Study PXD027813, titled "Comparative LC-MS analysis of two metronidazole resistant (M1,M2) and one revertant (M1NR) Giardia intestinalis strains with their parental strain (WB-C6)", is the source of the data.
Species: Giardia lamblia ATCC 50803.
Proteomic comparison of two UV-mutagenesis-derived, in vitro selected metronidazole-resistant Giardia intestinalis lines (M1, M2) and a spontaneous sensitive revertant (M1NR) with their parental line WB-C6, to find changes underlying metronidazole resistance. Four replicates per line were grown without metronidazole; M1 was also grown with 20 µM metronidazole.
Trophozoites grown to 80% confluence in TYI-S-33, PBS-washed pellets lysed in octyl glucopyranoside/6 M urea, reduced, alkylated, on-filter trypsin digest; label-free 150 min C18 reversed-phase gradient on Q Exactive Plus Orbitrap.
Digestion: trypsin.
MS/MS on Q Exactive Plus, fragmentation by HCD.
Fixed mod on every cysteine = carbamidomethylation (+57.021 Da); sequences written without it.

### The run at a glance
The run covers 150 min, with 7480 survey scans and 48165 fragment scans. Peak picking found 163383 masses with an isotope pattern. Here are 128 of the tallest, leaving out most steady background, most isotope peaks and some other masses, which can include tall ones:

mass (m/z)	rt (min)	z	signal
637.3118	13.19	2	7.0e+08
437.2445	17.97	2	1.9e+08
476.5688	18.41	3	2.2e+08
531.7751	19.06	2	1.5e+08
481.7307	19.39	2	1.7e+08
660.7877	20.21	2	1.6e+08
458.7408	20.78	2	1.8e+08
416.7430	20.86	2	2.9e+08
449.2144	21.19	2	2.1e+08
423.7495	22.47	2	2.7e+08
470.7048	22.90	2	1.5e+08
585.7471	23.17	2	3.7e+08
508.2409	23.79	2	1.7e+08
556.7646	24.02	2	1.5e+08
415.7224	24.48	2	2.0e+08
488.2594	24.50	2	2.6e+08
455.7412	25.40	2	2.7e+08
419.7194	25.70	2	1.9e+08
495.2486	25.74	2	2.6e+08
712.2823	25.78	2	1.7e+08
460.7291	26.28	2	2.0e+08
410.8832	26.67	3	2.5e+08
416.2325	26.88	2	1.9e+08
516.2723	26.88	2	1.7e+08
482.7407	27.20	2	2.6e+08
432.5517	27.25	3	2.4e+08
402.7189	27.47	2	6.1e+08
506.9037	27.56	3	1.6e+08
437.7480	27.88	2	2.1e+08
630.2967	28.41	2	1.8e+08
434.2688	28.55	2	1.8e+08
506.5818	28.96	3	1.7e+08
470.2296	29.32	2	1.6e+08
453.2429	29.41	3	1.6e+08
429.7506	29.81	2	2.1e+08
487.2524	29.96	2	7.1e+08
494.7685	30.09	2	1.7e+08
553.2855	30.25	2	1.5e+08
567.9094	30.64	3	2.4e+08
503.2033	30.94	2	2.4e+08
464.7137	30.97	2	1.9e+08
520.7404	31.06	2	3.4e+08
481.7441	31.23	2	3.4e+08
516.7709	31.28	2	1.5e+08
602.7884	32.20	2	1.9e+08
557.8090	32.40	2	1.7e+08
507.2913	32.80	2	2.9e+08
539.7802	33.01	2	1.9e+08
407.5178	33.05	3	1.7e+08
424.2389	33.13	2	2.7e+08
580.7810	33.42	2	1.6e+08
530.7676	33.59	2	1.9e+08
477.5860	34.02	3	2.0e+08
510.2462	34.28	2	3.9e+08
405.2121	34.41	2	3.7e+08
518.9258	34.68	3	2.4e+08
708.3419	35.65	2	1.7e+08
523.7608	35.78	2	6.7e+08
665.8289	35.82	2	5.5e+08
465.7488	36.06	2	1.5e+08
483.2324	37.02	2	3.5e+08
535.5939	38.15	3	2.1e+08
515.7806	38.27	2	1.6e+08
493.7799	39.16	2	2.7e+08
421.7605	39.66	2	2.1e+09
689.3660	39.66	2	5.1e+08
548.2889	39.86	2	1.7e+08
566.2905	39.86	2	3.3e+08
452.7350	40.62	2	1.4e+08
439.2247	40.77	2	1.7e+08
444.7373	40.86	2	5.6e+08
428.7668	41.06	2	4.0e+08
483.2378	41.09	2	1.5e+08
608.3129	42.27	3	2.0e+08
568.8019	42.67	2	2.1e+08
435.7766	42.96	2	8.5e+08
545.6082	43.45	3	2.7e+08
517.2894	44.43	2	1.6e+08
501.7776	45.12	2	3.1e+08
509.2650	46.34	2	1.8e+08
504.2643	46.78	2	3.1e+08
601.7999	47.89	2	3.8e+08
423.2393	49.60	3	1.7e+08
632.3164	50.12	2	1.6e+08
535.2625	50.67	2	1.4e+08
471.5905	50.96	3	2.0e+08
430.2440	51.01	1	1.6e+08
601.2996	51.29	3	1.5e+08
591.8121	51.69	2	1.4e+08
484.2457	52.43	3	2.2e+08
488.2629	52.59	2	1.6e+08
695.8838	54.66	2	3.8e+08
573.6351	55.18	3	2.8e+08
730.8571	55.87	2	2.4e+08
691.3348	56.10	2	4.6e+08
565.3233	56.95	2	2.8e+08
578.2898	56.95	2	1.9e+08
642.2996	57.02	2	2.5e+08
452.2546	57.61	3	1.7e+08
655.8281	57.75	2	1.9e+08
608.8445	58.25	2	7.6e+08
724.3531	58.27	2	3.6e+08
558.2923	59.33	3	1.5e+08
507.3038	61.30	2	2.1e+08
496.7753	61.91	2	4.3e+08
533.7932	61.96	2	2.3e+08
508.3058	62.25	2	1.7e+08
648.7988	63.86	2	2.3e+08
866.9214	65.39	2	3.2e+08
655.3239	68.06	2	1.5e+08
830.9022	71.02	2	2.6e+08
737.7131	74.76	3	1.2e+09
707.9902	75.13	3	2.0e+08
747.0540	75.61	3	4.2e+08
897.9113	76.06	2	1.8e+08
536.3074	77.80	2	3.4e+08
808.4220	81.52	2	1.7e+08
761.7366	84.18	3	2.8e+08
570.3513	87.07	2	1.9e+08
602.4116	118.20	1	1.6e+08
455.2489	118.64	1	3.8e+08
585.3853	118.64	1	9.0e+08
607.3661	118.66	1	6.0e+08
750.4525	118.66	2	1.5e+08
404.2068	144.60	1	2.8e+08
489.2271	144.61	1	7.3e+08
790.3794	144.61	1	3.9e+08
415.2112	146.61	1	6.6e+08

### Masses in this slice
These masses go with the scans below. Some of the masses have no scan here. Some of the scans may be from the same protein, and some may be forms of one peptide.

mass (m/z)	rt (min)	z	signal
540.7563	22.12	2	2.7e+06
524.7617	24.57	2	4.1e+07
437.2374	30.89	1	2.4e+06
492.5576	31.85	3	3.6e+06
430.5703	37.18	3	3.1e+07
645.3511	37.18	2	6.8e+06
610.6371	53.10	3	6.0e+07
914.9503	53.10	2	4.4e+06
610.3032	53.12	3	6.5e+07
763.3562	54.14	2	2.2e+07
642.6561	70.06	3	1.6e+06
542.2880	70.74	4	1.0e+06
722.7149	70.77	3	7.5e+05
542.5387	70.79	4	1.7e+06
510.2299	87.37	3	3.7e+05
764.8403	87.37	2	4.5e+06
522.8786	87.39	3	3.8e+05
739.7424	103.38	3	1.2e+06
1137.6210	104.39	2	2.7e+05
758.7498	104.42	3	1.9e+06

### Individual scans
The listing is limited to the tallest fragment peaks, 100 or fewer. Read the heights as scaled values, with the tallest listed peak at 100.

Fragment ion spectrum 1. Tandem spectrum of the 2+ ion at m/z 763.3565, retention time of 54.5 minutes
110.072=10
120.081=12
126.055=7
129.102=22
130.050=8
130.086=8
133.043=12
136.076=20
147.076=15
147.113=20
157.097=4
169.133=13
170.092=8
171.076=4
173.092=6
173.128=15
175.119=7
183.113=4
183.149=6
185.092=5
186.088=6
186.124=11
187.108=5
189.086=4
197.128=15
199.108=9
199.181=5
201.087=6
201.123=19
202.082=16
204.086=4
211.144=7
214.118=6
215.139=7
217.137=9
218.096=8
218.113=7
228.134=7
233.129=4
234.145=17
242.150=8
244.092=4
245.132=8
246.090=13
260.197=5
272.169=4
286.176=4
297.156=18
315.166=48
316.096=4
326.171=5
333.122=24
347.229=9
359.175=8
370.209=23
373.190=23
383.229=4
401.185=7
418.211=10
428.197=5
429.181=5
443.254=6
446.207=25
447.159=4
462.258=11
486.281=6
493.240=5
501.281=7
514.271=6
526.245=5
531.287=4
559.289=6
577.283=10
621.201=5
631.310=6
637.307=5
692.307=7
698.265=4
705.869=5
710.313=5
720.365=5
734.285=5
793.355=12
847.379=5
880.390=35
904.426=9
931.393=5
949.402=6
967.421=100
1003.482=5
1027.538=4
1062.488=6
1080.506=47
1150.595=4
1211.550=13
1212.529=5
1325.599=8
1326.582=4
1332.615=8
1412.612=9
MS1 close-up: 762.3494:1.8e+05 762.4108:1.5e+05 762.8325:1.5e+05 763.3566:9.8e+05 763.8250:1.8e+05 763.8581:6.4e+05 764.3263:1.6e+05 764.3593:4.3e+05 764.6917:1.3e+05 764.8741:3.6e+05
Peaks accounted for:
147.11 → y1 +K
234.15 → y2 +S
347.23 → y3 +I
462.26 → y4 +D
577.28 → y5 +D
692.31 → y6 +D
793.36 → y7 +T
880.39 → y8 +S
967.42 → y9 +S
1080.51 → y10 +L
1211.55 → y11 +M
1325.60 → y12 +N
1412.61 → y13 +S
201.12 → b2 +IS
315.17 → b3 +N
446.21 → b4 +M
559.29 → b5 +L
129.10 → y1-H2O
130.09 → y1-NH3
1062.49 → y10-H2O
183.11 → b2-H2O
297.16 → b3-H2O
428.20 → b4-H2O
429.18 → b4-NH3
173.13 → a2
418.21 → a4
171.08 → int. ST-H2O
189.09 → int. ST
202.08 → int. SN
217.14 → int. ML-CO
218.10 → int. NM-CO
245.13 → int. ML
246.09 → int. NM
333.12 → int. SNM
359.18 → int. NML
Hits:
1. ISNMLSSTDDDISK 0.50
2. ISNMISSTDDDISK 0.50

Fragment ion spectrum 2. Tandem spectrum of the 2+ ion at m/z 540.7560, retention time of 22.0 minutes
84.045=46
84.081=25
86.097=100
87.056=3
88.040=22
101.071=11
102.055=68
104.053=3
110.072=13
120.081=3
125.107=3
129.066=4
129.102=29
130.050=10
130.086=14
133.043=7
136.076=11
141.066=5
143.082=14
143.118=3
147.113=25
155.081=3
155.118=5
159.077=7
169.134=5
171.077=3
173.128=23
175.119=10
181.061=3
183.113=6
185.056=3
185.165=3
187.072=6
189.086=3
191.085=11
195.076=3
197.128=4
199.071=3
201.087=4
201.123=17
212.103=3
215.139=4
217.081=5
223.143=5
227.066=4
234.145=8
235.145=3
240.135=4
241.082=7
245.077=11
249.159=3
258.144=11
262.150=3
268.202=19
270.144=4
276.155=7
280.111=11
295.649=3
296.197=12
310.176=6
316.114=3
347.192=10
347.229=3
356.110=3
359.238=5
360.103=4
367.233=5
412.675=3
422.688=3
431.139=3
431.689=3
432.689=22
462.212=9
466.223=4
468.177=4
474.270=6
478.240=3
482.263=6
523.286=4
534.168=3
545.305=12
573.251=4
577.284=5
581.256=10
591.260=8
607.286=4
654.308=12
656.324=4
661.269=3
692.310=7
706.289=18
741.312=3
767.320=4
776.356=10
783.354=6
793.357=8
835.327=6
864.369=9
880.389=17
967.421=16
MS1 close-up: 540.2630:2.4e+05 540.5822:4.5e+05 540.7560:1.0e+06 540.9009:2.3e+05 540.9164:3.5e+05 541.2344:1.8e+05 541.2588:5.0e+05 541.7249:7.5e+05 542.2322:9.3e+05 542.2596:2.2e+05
Peaks accounted for:
147.11 → y1 +K
234.15 → y2 +S
347.23 → y3 +I
577.28 → y5 +DD
692.31 → y6 +D
793.36 → y7 +T
880.39 → y8 +S
967.42 → y9 +S
201.12 → b2 +LS
129.10 → y1-H2O
130.09 → y1-NH3
431.69 → y8-H2O++
183.11 → b2-H2O
270.14 → b3-H2O
173.13 → a2
84.08 → Imm-K-NH3
86.10 → Imm-L/I
88.04 → Imm-D
Hits:
1. LSSTDDDISK 0.50
2. ISSTDDDISK 0.50

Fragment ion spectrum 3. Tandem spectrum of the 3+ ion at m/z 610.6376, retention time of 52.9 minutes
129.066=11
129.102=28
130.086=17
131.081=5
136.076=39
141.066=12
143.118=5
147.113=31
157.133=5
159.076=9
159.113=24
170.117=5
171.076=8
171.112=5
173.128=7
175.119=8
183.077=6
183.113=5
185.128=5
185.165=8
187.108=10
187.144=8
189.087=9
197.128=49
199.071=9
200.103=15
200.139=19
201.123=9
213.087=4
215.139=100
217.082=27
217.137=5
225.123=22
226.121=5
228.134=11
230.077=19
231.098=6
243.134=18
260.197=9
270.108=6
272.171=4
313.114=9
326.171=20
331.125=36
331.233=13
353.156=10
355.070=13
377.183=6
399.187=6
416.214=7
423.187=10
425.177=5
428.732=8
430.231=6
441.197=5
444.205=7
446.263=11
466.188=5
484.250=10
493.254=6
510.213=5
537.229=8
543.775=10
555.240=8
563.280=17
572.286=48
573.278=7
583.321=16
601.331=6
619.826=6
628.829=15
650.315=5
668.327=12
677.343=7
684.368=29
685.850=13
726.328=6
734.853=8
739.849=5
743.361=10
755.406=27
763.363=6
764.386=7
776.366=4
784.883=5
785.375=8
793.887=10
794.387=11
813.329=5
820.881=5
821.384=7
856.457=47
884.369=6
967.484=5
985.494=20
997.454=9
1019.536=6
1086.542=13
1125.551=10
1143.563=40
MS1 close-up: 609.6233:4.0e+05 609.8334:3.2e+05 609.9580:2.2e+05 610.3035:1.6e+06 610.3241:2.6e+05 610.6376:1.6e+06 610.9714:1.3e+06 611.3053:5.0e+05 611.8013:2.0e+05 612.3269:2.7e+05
Peaks accounted for:
147.11 → y1 +K
260.20 → y2 +L
331.23 → y3 +A
446.26 → y4 +D
583.32 → y5 +H
684.37 → y6 +T
755.41 → y7 +A
856.46 → y8 +T
428.73 → y8++
985.49 → y9 +E
493.25 → y9++
1086.54 → y10 +T
543.78 → y10++
1143.56 → y11 +G
572.29 → y11++
628.83 → y12++ +L
685.85 → y13++ +N
793.89 → y15++ +TD
243.13 → b2 +EL
743.36 → b7
129.10 → y1-H2O
130.09 → y1-NH3
967.48 → y9-H2O
484.25 → y9-H2O++
1125.55 → y11-H2O
563.28 → y11-H2O++
619.83 → y12-H2O++
677.34 → y13-NH3++
734.85 → y14-NH3++
784.88 → y15-H2O++
785.38 → y15-NH3++
225.12 → b2-H2O
326.17 → b3-H2O
441.20 → b4-H2O
555.24 → b5-H2O
668.33 → b6-H2O
726.33 → b7-NH3
215.14 → a2
131.08 → int. GT-CO
141.07 → int. GT-H2O
143.12 → int. LG-CO
157.13 → int. AL-CO
159.08 → int. GT
171.11 → int. LG
185.13 → int. AL
189.09 → int. TD-CO
199.07 → int. TD-H2O
200.14 → int. NL-CO
213.09 → int. TE-H2O
217.08 → int. TD
228.13 → int. NL
230.08 → int. DN
231.10 → int. TE
313.11 → int. TDN-H2O
331.13 → int. TDN
425.18 → int. ATHD
794.39 → y15++ M+1
Hits:
1. ELTDNLGTETATHDALK with an M+1 precursor 0.99

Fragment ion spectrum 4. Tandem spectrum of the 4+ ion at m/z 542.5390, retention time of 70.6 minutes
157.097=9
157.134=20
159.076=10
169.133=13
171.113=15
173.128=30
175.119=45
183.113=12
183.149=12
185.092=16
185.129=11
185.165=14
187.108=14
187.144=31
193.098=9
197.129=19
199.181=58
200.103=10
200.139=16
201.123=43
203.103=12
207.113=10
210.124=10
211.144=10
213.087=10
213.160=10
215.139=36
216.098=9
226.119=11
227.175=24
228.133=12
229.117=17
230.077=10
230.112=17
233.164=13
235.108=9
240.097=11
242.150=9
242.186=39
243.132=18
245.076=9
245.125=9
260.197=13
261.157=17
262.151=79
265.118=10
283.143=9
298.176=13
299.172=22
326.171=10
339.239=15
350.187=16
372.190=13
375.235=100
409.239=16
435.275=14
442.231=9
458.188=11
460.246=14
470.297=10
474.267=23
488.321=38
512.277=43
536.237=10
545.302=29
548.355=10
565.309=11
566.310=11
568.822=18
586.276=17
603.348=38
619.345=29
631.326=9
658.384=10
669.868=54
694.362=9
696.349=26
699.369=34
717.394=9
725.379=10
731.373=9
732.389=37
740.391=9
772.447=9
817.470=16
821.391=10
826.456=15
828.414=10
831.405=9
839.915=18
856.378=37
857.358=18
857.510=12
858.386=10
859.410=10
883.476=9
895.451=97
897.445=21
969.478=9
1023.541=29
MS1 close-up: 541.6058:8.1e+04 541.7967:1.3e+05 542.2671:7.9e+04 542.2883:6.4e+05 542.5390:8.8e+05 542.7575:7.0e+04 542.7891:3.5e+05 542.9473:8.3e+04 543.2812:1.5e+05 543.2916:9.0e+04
Peaks accounted for:
175.12 → y1 +R
262.15 → y2 +S
375.24 → y3 +I
488.32 → y4 +L
603.35 → y5 +D
732.39 → y6 +E
895.45 → y7 +Y
1023.54 → y8 +K
512.28 → y8++
568.82 → y9++ +L
619.35 → y10++ +T
669.87 → y11++ +T
242.19 → b2 +LK
470.30 → b4 +LD
699.37 → b6 +ND
350.19 → b6++
828.41 → b7 +E
839.92 → b14++
245.13 → y2-NH3
725.38 → y12-H2O++
169.13 → b3-H2O++
831.41 → b14-NH3++
173.13 → int. IS-CO
183.11 → int. IS-H2O
185.09 → int. TT-H2O
187.14 → int. TL-CO
197.13 → int. TL-H2O
199.18 → int. LI-CO
201.12 → int. IS
203.10 → int. TT
215.14 → int. TL
227.18 → int. LI
229.12 → int. LD
230.08 → int. DN
245.08 → int. DE
458.19 → int. LDND
536.24 → int. KYED
Hits:
1. LKLDNDETTLKYEDLISR with an M+1 precursor 0.99

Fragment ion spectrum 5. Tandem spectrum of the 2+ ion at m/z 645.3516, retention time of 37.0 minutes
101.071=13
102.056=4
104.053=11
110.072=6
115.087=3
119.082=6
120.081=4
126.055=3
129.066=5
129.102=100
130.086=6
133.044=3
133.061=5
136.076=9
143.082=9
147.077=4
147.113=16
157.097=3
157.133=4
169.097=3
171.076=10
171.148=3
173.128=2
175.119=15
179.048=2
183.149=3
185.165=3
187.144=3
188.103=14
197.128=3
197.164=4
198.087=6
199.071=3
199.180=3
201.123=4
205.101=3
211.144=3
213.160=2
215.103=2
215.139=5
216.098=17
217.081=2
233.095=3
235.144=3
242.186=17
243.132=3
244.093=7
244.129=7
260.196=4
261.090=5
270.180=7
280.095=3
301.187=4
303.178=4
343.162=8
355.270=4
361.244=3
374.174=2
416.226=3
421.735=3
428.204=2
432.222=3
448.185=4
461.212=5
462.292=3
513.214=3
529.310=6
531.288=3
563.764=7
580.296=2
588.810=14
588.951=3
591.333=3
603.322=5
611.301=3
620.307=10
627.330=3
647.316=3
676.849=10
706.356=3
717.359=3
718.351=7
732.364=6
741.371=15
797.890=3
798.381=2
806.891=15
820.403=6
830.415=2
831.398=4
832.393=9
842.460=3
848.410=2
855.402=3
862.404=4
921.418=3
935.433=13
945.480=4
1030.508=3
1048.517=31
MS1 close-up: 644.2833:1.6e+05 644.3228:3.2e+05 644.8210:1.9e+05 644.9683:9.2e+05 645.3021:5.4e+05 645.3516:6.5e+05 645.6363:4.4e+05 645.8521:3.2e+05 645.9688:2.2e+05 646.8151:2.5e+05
Peaks accounted for:
147.11 → y1 +K
260.20 → y2 +L
361.24 → y3 +T
462.29 → y4 +T
591.33 → y5 +E
706.36 → y6 +D
820.40 → y7 +N
935.43 → y8 +D
1048.52 → y9 +L
588.81 → y10++ +K
242.19 → b2 +LK
355.27 → b3 +L
1030.51 → b9
129.10 → y1-H2O
130.09 → y1-NH3
580.30 → y10-NH3++
102.06 → Imm-E
Hits:
1. LKLDNDETTLK 0.99
Likely interfering peptide: VDQLNADVEQR (2+, m/z 643.82): y1 175.12, b2 215.10, y2 303.18, b3 343.16, y3 432.22, y4 531.29, y7 831.40

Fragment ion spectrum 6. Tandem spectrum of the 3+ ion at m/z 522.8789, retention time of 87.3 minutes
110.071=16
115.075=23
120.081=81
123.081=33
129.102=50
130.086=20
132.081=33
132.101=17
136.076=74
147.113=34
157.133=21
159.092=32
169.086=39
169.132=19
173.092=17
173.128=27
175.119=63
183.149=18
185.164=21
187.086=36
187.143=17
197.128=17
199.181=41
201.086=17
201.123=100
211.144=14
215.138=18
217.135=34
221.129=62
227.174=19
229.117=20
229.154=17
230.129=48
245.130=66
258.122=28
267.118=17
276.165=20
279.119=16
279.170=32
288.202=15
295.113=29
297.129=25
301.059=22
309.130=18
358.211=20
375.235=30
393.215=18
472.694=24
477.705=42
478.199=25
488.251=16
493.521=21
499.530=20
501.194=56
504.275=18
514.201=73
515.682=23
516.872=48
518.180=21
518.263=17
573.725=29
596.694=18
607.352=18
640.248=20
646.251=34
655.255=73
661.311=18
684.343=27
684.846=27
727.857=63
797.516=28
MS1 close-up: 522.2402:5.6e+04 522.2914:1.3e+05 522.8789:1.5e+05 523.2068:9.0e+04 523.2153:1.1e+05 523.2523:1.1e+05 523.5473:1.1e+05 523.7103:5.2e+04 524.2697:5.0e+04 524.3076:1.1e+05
Peaks accounted for:
175.12 → y1 +R
375.24 → y3 +IS
504.28 → y4 +E
472.69 → y7++ +ICE[Cation:Ca]
573.73 → y9++ +SD
655.26 → y10++ +Y
258.12 → b2 +AW
358.21 → y3-NH3
646.25 → y10-H2O++
230.13 → a2
516.87 → precursor-H2O+++
136.08 → Imm-Y
159.09 → Imm-W
Hits:
1. AWYSDICEEISR, carrying a calcium ion in place of two protons (+37.947 Da) at an undetermined site 0.90

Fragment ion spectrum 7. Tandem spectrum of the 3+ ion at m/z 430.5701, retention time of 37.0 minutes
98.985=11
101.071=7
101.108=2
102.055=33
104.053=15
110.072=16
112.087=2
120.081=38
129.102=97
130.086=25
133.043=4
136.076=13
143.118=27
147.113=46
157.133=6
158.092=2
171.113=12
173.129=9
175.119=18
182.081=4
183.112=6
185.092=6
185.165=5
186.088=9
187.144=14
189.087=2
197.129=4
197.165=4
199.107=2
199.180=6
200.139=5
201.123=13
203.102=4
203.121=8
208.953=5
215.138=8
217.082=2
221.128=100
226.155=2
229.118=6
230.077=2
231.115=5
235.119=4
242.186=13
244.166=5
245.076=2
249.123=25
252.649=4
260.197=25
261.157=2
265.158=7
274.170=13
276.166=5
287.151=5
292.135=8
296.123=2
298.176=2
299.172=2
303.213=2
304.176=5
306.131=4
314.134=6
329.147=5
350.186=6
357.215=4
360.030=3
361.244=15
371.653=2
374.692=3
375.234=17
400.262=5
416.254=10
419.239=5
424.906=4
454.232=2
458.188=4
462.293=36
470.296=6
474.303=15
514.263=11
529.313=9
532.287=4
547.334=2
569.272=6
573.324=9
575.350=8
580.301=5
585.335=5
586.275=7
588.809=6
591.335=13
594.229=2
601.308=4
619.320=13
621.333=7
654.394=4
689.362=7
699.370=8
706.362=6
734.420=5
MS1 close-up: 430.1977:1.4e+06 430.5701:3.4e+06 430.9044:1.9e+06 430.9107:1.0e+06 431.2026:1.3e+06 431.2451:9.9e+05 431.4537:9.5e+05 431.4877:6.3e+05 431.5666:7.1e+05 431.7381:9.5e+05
Same neutral mass as scan 5, in a different charge state and at about the same time. Recurring here: that scan's b2, y1, y2, y3, y4, y5, y6 and y10++.
Peaks accounted for:
147.11 → y1 +K
260.20 → y2 +L
361.24 → y3 +T
462.29 → y4 +T
591.34 → y5 +E
706.36 → y6 +D
588.81 → y10++
242.19 → b2 +LK
470.30 → b4 +LD
699.37 → b6 +ND
350.19 → b6++
129.10 → y1-H2O
130.09 → y1-NH3
573.32 → y5-H2O
580.30 → y10-NH3++
357.22 → int. KLD
458.19 → int. LDND
101.11 → Imm-K
102.06 → Imm-E
Hits:
1. LKLDNDETTLK 0.99

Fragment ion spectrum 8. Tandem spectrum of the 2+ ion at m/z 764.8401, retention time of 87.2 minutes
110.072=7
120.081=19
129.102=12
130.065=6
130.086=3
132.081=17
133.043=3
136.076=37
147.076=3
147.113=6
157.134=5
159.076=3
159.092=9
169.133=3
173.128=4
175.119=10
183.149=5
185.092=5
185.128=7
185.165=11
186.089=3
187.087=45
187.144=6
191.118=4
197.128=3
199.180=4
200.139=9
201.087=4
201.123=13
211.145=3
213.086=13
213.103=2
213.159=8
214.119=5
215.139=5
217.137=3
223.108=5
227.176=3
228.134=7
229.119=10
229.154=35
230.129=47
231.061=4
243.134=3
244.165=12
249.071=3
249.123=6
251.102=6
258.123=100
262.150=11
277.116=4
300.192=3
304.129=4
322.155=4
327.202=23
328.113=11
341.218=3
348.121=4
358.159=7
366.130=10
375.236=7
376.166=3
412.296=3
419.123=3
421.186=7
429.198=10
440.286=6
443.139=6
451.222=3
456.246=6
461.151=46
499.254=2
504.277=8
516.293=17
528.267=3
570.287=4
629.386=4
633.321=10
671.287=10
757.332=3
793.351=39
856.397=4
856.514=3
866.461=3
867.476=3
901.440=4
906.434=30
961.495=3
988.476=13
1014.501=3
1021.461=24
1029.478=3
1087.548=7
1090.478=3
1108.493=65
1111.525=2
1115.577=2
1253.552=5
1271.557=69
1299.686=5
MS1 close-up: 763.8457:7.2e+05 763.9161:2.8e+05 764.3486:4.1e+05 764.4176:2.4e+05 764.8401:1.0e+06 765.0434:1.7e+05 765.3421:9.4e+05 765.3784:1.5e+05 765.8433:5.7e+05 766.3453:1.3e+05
Relative to scan 6, the neutral mass is about 37.95 Da lighter. Shared peaks include that scan's b2, y1, y3 and y4.
Peaks accounted for:
175.12 → y1 +R
262.15 → y2 +S
375.24 → y3 +I
504.28 → y4 +E
633.32 → y5 +E
793.35 → y6 +C
906.43 → y7 +I
1021.46 → y8 +D
1108.49 → y9 +S
1271.56 → y10 +Y
258.12 → b2 +AW
421.19 → b3 +Y
1090.48 → y9-H2O
1253.55 → y10-H2O
230.13 → a2
173.13 → int. IS-CO
201.12 → int. IS
215.14 → int. EI-CO
223.11 → int. YS-CO
229.12 → int. DI
243.13 → int. EI
251.10 → int. YS
348.12 → int. YSD-H2O
366.13 → int. YSD
419.12 → int. CEE
133.04 → Imm-C(cam)
136.08 → Imm-Y
159.09 → Imm-W
Hits:
1. AWYSDICEEISR 0.99

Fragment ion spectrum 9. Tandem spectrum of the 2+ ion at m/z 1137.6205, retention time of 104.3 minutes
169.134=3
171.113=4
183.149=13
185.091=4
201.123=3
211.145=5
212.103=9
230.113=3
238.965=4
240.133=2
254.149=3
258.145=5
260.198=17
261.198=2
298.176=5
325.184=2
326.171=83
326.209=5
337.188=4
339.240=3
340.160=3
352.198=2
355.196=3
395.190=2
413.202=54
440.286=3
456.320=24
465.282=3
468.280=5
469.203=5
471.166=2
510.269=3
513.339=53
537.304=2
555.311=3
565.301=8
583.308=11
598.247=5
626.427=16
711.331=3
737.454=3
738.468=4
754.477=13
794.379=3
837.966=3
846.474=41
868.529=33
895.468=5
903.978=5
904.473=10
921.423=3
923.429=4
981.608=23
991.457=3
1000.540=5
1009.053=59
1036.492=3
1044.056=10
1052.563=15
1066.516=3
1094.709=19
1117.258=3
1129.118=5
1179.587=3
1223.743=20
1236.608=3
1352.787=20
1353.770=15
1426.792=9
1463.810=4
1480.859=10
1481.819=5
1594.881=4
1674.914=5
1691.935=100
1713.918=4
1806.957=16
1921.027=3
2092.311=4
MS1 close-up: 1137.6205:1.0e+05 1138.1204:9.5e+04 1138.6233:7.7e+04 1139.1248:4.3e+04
Peaks accounted for:
260.20 → y2 +LK
456.32 → y4 +PV
513.34 → y5 +G
626.43 → y6 +L
754.48 → y7 +Q
868.53 → y8 +N
981.61 → y9 +L
1094.71 → y10 +L
1223.74 → y11 +E
1352.79 → y12 +E
1480.86 → y13 +Q
1594.88 → y14 +N
1691.94 → y15 +P
846.47 → y15++
1806.96 → y16 +D
903.98 → y16++
1009.05 → y18++ +PL
1052.56 → y19++ +S
171.11 → b2 +GI
258.15 → b3 +S
355.20 → b4 +P
468.28 → b5 +L
583.31 → b6 +D
737.45 → y7-NH3
1463.81 → y13-NH3
1674.91 → y15-NH3
837.97 → y15-NH3++
895.47 → y16-NH3++
1000.54 → y18-NH3++
1044.06 → y19-NH3++
240.13 → b3-H2O
337.19 → b4-H2O
565.30 → b6-H2O
440.29 → a5
555.31 → a6
1129.12 → precursor-NH3++
183.15 → int. PL-CO
185.09 → int. SP
201.12 → int. IS
211.15 → int. PL
212.10 → int. PN
254.15 → int. GPV
298.18 → int. ISP
326.17 → int. PLD
340.16 → int. PNQ
413.20 → int. SPLD
469.20 → int. PNQE
598.25 → int. PNQEE
711.33 → int. PNQEEL
904.47 → y16++ M+1
Hits:
1. GISPLDPNQEELLNQLGPVLK 0.99

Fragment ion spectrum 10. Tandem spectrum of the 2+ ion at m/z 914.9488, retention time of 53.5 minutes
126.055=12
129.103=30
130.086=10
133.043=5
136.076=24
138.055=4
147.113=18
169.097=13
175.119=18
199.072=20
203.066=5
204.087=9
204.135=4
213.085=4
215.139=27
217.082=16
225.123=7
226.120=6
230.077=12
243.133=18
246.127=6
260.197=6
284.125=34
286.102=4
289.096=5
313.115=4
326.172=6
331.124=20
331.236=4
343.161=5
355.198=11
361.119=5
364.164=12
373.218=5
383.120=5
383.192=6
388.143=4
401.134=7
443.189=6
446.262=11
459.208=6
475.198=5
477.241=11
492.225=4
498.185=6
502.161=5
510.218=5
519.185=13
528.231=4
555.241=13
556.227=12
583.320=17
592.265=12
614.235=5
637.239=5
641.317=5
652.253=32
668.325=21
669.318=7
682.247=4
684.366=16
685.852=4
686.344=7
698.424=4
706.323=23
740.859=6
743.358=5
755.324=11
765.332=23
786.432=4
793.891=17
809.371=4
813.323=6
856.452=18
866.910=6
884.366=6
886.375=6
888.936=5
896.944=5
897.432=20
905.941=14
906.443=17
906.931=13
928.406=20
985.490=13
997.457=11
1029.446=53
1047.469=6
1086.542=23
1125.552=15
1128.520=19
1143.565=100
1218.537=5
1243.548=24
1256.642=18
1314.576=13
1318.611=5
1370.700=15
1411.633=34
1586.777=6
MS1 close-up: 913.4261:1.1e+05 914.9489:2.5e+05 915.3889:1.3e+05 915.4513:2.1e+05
Peaks accounted for:
147.11 → y1 +K
260.20 → y2 +L
331.24 → y3 +A
446.26 → y4 +D
583.32 → y5 +H
684.37 → y6 +T
856.45 → y8 +TA
985.49 → y9 +E
1086.54 → y10 +T
1143.57 → y11 +G
1256.64 → y12 +L
1370.70 → y13 +N
685.85 → y13++
1586.78 → y15 +TD
793.89 → y15++
243.13 → b2 +EL
459.21 → b4 +TD
686.34 → b6 +NL
743.36 → b7 +G
129.10 → y1-H2O
130.09 → y1-NH3
1125.55 → y11-H2O
225.12 → b2-H2O
326.17 → b3-H2O
555.24 → b5-H2O
556.23 → b5-NH3
668.33 → b6-H2O
669.32 → b6-NH3
1128.52 → b11-NH3
215.14 → a2
905.94 → precursor-H2O++
906.44 → precursor-NH3++
313.12 → int. TDN-H2O
331.12 → int. TDN
343.16 → int. DNL
Hits:
1. ELTDNLGTETATHDALK 0.99

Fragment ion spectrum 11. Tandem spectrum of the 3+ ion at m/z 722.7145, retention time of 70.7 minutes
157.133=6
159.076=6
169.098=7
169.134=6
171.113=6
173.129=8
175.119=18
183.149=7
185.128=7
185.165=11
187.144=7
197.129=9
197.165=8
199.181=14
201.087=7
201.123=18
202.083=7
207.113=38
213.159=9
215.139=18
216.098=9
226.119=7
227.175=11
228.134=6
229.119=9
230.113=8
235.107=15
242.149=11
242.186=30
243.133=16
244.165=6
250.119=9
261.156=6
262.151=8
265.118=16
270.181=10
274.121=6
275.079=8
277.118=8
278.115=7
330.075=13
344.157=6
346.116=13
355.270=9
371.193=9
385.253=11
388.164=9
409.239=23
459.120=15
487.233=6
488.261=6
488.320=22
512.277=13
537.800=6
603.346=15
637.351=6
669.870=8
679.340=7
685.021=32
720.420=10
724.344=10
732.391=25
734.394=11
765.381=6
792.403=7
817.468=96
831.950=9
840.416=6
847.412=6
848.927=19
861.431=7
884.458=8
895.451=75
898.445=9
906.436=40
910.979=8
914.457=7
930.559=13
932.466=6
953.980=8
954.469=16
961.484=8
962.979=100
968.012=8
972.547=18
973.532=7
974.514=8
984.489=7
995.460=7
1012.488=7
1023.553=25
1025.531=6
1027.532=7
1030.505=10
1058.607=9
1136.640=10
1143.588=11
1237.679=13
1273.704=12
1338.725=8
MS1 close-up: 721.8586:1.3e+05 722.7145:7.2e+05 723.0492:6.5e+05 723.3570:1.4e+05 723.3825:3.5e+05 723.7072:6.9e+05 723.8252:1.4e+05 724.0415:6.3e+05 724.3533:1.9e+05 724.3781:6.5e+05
Compared with scan 5, the neutral mass is about 876.43 Da heavier. Shared peaks include that scan's b2, b3 and b9. Moved by the same mass: scan 5's y1 to 1023.55 (y8 here), y2 to 1136.64 (y9 here), y3 to 1237.68 (y10 here), y4 to 1338.73 (y11 here).
Peaks accounted for:
175.12 → y1 +R
262.15 → y2 +S
488.32 → y4 +LI
603.35 → y5 +D
732.39 → y6 +E
895.45 → y7 +Y
1023.55 → y8 +K
512.28 → y8++
1136.64 → y9 +L
1237.68 → y10 +T
1338.73 → y11 +T
669.87 → y11++
734.39 → y12++ +E
848.93 → y14++ +ND
906.44 → y15++ +D
962.98 → y16++ +L
685.02 → y17+++ +K
242.19 → b2 +LK
355.27 → b3 +L
1030.51 → b9
1143.59 → b10 +L
840.42 → y14-NH3++
953.98 → y16-H2O++
954.47 → y16-NH3++
169.13 → b3-H2O++
1012.49 → b9-H2O
Hits:
1. LKLDNDETTLKYEDLISR 0.99

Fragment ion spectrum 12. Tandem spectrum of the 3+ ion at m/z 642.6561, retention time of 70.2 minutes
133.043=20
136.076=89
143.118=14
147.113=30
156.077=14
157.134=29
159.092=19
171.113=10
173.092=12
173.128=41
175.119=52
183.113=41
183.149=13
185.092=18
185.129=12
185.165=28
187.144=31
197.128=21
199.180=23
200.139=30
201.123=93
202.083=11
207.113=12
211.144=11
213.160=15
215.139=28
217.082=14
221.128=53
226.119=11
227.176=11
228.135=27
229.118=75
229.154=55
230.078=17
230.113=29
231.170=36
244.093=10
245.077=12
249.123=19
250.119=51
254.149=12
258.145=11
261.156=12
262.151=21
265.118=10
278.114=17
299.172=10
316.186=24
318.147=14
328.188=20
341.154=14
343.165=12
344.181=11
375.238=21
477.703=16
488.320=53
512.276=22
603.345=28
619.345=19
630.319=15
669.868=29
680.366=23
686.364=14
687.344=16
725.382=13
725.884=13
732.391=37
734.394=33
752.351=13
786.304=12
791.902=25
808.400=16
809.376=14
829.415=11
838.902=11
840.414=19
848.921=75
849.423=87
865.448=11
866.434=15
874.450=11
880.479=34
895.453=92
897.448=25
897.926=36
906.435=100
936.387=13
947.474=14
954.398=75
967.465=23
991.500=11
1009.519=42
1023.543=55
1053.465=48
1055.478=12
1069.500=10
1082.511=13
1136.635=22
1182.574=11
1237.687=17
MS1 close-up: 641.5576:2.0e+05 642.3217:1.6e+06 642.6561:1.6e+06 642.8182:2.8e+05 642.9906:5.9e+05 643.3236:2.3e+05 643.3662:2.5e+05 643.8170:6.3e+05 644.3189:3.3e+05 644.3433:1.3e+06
Peaks accounted for:
175.12 → y1 +R
262.15 → y2 +S
375.24 → y3 +I
488.32 → y4 +L
603.35 → y5 +D
732.39 → y6 +E
895.45 → y7 +Y
1023.54 → y8 +K
512.28 → y8++
1136.64 → y9 +L
1237.69 → y10 +T
619.35 → y10++
669.87 → y11++ +T
734.39 → y12++ +E
791.90 → y13++ +D
848.92 → y14++ +N
906.44 → y15++ +D
229.12 → b2 +LD
343.17 → b3 +N
725.38 → y12-H2O++
725.88 → y12-NH3++
840.41 → y14-NH3++
897.93 → y15-NH3++
201.12 → a2
187.14 → int. TL-CO
197.13 → int. TL-H2O
199.18 → int. LI-CO
202.08 → int. DN-CO
215.14 → int. TL
217.08 → int. DE-CO
227.18 → int. LI
230.08 → int. DN
245.08 → int. DE
316.19 → int. TTL
136.08 → Imm-Y
849.42 → y14++ M+1
Hits:
1. LDNDETTLKYEDLISR with an M+1 precursor 0.99

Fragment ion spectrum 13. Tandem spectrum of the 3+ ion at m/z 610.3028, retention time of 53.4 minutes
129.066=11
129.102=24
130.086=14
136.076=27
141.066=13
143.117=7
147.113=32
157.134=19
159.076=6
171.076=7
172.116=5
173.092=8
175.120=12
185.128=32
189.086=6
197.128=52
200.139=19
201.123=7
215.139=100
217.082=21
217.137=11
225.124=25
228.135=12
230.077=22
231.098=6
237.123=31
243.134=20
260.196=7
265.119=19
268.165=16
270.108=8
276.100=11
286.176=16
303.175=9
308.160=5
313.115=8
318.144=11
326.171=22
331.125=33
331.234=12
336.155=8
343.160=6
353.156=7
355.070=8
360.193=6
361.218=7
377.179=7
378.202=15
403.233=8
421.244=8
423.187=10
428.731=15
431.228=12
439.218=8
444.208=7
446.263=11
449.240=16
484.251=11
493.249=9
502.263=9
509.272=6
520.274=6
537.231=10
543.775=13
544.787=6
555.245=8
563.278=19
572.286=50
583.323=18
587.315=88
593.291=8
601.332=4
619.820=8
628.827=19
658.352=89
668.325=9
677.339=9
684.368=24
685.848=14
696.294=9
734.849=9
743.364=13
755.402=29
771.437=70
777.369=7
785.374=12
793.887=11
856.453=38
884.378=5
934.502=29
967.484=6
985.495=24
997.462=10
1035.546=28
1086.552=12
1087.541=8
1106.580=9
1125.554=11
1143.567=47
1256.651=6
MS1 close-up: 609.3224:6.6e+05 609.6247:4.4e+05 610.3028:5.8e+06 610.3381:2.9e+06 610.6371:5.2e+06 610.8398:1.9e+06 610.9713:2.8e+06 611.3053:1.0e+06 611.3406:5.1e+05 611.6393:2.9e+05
Same neutral mass as scan 10, at another charge and at about the same time. The peaks in common include scan 10's y6, y8, y9, y10, y11, y12, y13++ and y15++.
Peaks accounted for:
147.11 → y1 +K
260.20 → y2 +L
331.23 → y3 +A
446.26 → y4 +D
583.32 → y5 +H
684.37 → y6 +T
755.40 → y7 +A
378.20 → y7++
856.45 → y8 +T
428.73 → y8++
985.50 → y9 +E
493.25 → y9++
1086.55 → y10 +T
543.78 → y10++
1143.57 → y11 +G
572.29 → y11++
1256.65 → y12 +L
628.83 → y12++
685.85 → y13++ +N
793.89 → y15++ +TD
243.13 → b2 +EL
743.36 → b7
129.10 → y1-H2O
130.09 → y1-NH3
967.48 → y9-H2O
484.25 → y9-H2O++
1125.55 → y11-H2O
563.28 → y11-H2O++
619.82 → y12-H2O++
677.34 → y13-NH3++
734.85 → y14-NH3++
785.37 → y15-NH3++
225.12 → b2-H2O
326.17 → b3-H2O
555.25 → b5-H2O
668.33 → b6-H2O
215.14 → a2
141.07 → int. GT-H2O
157.13 → int. AL-CO
159.08 → int. GT
173.09 → int. TA
185.13 → int. AL
189.09 → int. TD-CO
200.14 → int. NL-CO
217.08 → int. TD
228.14 → int. NL
230.08 → int. DN
231.10 → int. TE
313.12 → int. TDN-H2O
331.13 → int. TDN
343.16 → int. DNL
444.21 → int. LTDN
Hits:
1. ELTDNLGTETATHDALK 0.99

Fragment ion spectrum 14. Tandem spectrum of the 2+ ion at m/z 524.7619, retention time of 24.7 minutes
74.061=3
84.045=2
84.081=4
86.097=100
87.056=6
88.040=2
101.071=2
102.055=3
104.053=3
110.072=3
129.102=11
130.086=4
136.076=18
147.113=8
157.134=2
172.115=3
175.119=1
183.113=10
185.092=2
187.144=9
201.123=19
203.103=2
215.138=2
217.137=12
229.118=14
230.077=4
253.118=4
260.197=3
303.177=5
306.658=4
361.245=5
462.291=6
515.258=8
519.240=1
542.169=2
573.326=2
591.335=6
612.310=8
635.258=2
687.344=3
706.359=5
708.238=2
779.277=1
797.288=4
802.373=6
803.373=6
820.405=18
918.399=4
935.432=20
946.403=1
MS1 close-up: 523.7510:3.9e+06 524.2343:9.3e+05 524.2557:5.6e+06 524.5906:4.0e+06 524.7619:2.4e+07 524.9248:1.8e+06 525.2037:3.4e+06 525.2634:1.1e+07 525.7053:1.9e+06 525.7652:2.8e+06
Against scan 7, this peptide measures about 241.18 Da lighter. Recurring here: that scan's y1, y2, y3, y4, y5 and y6. Moved by the same mass: scan 7's b4 to 229.12 (b2 here).
Peaks accounted for:
147.11 → y1 +K
260.20 → y2 +L
361.25 → y3 +T
462.29 → y4 +T
591.34 → y5 +E
706.36 → y6 +D
820.41 → y7 +N
935.43 → y8 +D
229.12 → b2 +LD
129.10 → y1-H2O
130.09 → y1-NH3
573.33 → y5-H2O
803.37 → y7-NH3
918.40 → y8-NH3
201.12 → a2
185.09 → int. TT-H2O
187.14 → int. TL-CO
203.10 → int. TT
215.14 → int. TL
230.08 → int. DN
74.06 → Imm-T
84.05 → Imm-E-H2O
84.08 → Imm-K-NH3
86.10 → Imm-L/I
87.06 → Imm-N
88.04 → Imm-D
102.06 → Imm-E
Hits:
1. LDNDETTLK 0.99

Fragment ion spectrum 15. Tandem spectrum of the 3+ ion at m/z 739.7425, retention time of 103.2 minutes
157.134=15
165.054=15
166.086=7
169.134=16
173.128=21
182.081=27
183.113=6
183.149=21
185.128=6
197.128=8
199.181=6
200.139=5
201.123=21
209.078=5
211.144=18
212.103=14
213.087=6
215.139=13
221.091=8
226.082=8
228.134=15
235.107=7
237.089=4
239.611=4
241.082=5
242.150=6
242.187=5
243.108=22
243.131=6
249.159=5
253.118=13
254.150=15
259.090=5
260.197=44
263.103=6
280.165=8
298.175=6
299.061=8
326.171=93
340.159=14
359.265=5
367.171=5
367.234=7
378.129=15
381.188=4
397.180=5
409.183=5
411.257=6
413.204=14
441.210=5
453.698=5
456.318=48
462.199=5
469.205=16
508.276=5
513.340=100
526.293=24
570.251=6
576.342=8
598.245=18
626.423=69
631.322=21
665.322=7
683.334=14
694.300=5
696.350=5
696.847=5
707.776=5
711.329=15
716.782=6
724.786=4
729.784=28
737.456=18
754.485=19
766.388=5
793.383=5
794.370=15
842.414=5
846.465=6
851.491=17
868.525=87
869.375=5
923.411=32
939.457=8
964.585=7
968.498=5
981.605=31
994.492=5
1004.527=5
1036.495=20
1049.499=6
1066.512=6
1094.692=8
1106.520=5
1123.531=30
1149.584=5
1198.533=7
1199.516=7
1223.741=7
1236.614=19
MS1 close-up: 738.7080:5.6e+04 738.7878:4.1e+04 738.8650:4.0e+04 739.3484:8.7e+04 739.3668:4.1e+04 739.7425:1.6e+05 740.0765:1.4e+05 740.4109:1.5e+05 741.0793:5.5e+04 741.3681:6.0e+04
Compared with scan 9, the neutral mass is about 57.02 Da lighter. The peaks in common include scan 9's y5, y6, y7, y8, y9, y10, y11 and y15++. Shifted by that mass: that scan's b3 to 201.12 (b2 here), b4 to 298.18 (b3 here), b5 to 411.26 (b4 here), b6 to 526.29 (b5 here).
Peaks accounted for:
260.20 → y2 +LK
359.27 → y3 +V
456.32 → y4 +P
513.34 → y5 +G
626.42 → y6 +L
754.49 → y7 +Q
868.53 → y8 +N
981.61 → y9 +L
1094.69 → y10 +L
1223.74 → y11 +E
846.47 → y15++
201.12 → b2 +IS
298.18 → b3 +P
411.26 → b4 +L
526.29 → b5 +D
994.49 → b9
1123.53 → b10 +E
1236.61 → b11 +L
242.19 → y2-H2O
737.46 → y7-NH3
851.49 → y8-NH3
964.59 → y9-NH3
183.11 → b2-H2O
280.17 → b3-H2O
508.28 → b5-H2O
1106.52 → b10-NH3
173.13 → a2
169.13 → int. PV-CO
183.15 → int. PL-CO
197.13 → int. PV
200.14 → int. LN-CO
211.14 → int. PL
212.10 → int. PN
213.09 → int. DP
215.14 → int. EL-CO
228.13 → int. LN
241.08 → int. EE-H2O
242.15 → int. QL
243.11 → int. NQ
243.13 → int. EL
254.15 → int. GPV
259.09 → int. EE
326.17 → int. PLD
340.16 → int. PNQ
367.23 → int. LGPV
413.20 → int. SPLD
469.21 → int. PNQE
598.25 → int. PNQEE
665.32 → int. PLDPNQ
711.33 → int. PNQEEL
Hits:
1. ISPLDPNQEELLNQLGPVLK 0.99

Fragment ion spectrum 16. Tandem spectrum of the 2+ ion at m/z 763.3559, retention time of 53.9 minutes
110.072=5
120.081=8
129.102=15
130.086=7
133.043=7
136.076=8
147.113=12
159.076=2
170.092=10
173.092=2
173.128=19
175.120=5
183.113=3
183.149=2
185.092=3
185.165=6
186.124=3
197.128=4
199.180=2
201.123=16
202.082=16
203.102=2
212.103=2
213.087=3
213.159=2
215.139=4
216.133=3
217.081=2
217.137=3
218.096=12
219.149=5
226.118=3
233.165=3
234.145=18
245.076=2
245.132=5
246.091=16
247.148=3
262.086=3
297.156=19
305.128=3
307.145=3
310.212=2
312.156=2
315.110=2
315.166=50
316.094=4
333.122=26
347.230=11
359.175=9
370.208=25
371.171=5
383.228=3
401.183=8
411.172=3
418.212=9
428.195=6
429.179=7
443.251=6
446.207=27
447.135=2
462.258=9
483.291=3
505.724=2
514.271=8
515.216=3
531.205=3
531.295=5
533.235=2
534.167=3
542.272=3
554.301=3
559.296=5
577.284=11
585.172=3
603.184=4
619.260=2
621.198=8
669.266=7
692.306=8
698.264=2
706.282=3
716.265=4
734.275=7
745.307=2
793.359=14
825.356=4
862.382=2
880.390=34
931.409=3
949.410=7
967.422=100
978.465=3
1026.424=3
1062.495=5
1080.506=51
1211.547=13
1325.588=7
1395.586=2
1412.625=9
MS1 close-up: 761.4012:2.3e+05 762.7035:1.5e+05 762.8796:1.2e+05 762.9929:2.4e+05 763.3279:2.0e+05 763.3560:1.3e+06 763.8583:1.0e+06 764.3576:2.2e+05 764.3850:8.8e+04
Peaks accounted for:
147.11 → y1 +K
234.15 → y2 +S
347.23 → y3 +I
462.26 → y4 +D
577.28 → y5 +D
692.31 → y6 +D
793.36 → y7 +T
880.39 → y8 +S
967.42 → y9 +S
1080.51 → y10 +L
1211.55 → y11 +M
1325.59 → y12 +N
1412.63 → y13 +S
201.12 → b2 +IS
315.17 → b3 +N
446.21 → b4 +M
559.30 → b5 +L
129.10 → y1-H2O
130.09 → y1-NH3
216.13 → y2-H2O
862.38 → y8-H2O
949.41 → y9-H2O
1062.50 → y10-H2O
1395.59 → y13-NH3
183.11 → b2-H2O
297.16 → b3-H2O
428.20 → b4-H2O
429.18 → b4-NH3
173.13 → a2
418.21 → a4
531.30 → a5
202.08 → int. SN
217.08 → int. TD
217.14 → int. ML-CO
218.10 → int. NM-CO
245.13 → int. ML
246.09 → int. NM
315.11 → int. SNM-H2O
333.12 → int. SNM
359.18 → int. NML
447.14 → int. TDDD
Hits:
1. ISNMLSSTDDDISK 0.50
2. ISNMISSTDDDISK 0.50

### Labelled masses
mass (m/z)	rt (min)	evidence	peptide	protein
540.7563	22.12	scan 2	LSSTDDDISK (I or L uncertain)	Ankyrin repeat protein 1 (A8B5K6)
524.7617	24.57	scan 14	LDNDETTLK	Ankyrin repeat protein 1 (A8B5K6)
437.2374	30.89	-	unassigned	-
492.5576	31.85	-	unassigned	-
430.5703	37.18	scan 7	LKLDNDETTLK	Ankyrin repeat protein 1 (A8B5K6)
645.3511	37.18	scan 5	LKLDNDETTLK	Ankyrin repeat protein 1 (A8B5K6)
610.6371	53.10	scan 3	ELTDNLGTETATHDALK with an M+1 precursor	Ankyrin repeat protein 1 (A8B5K6)
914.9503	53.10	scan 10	ELTDNLGTETATHDALK	Ankyrin repeat protein 1 (A8B5K6)
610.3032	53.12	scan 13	ELTDNLGTETATHDALK	Ankyrin repeat protein 1 (A8B5K6)
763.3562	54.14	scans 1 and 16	ISNMLSSTDDDISK (I or L uncertain)	Ankyrin repeat protein 1 (A8B5K6)
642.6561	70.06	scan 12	LDNDETTLKYEDLISR with an M+1 precursor	Ankyrin repeat protein 1 (A8B5K6)
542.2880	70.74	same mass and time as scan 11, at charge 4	LKLDNDETTLKYEDLISR	Ankyrin repeat protein 1 (A8B5K6)
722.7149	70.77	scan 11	LKLDNDETTLKYEDLISR	Ankyrin repeat protein 1 (A8B5K6)
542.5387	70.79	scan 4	LKLDNDETTLKYEDLISR with an M+1 precursor	Ankyrin repeat protein 1 (A8B5K6)
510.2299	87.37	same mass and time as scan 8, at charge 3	AWYSDICEEISR	Ankyrin repeat protein 1 (A8B5K6)
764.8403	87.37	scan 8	AWYSDICEEISR	Ankyrin repeat protein 1 (A8B5K6)
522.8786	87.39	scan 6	AWYSDICEEISR + a calcium ion in place of two protons (+37.947 Da) (site open)	Ankyrin repeat protein 1 (A8B5K6)
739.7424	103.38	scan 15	ISPLDPNQEELLNQLGPVLK	Ankyrin repeat protein 1 (A8B5K6)
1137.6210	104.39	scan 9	GISPLDPNQEELLNQLGPVLK	Ankyrin repeat protein 1 (A8B5K6)
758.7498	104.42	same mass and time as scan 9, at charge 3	GISPLDPNQEELLNQLGPVLK	Ankyrin repeat protein 1 (A8B5K6)

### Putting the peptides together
- Scans 1, 2, 3, 4, 5, 6, 7, 8, 9, 10, 11, 12, 13, 14, 15 and 16: 10 peptides of Ankyrin repeat protein 1 (GL50803_0014859, A8B5K6). These scans cover residues 241-261, 267-278, 292-308, 314-331 and 363-376 of its 925 residues.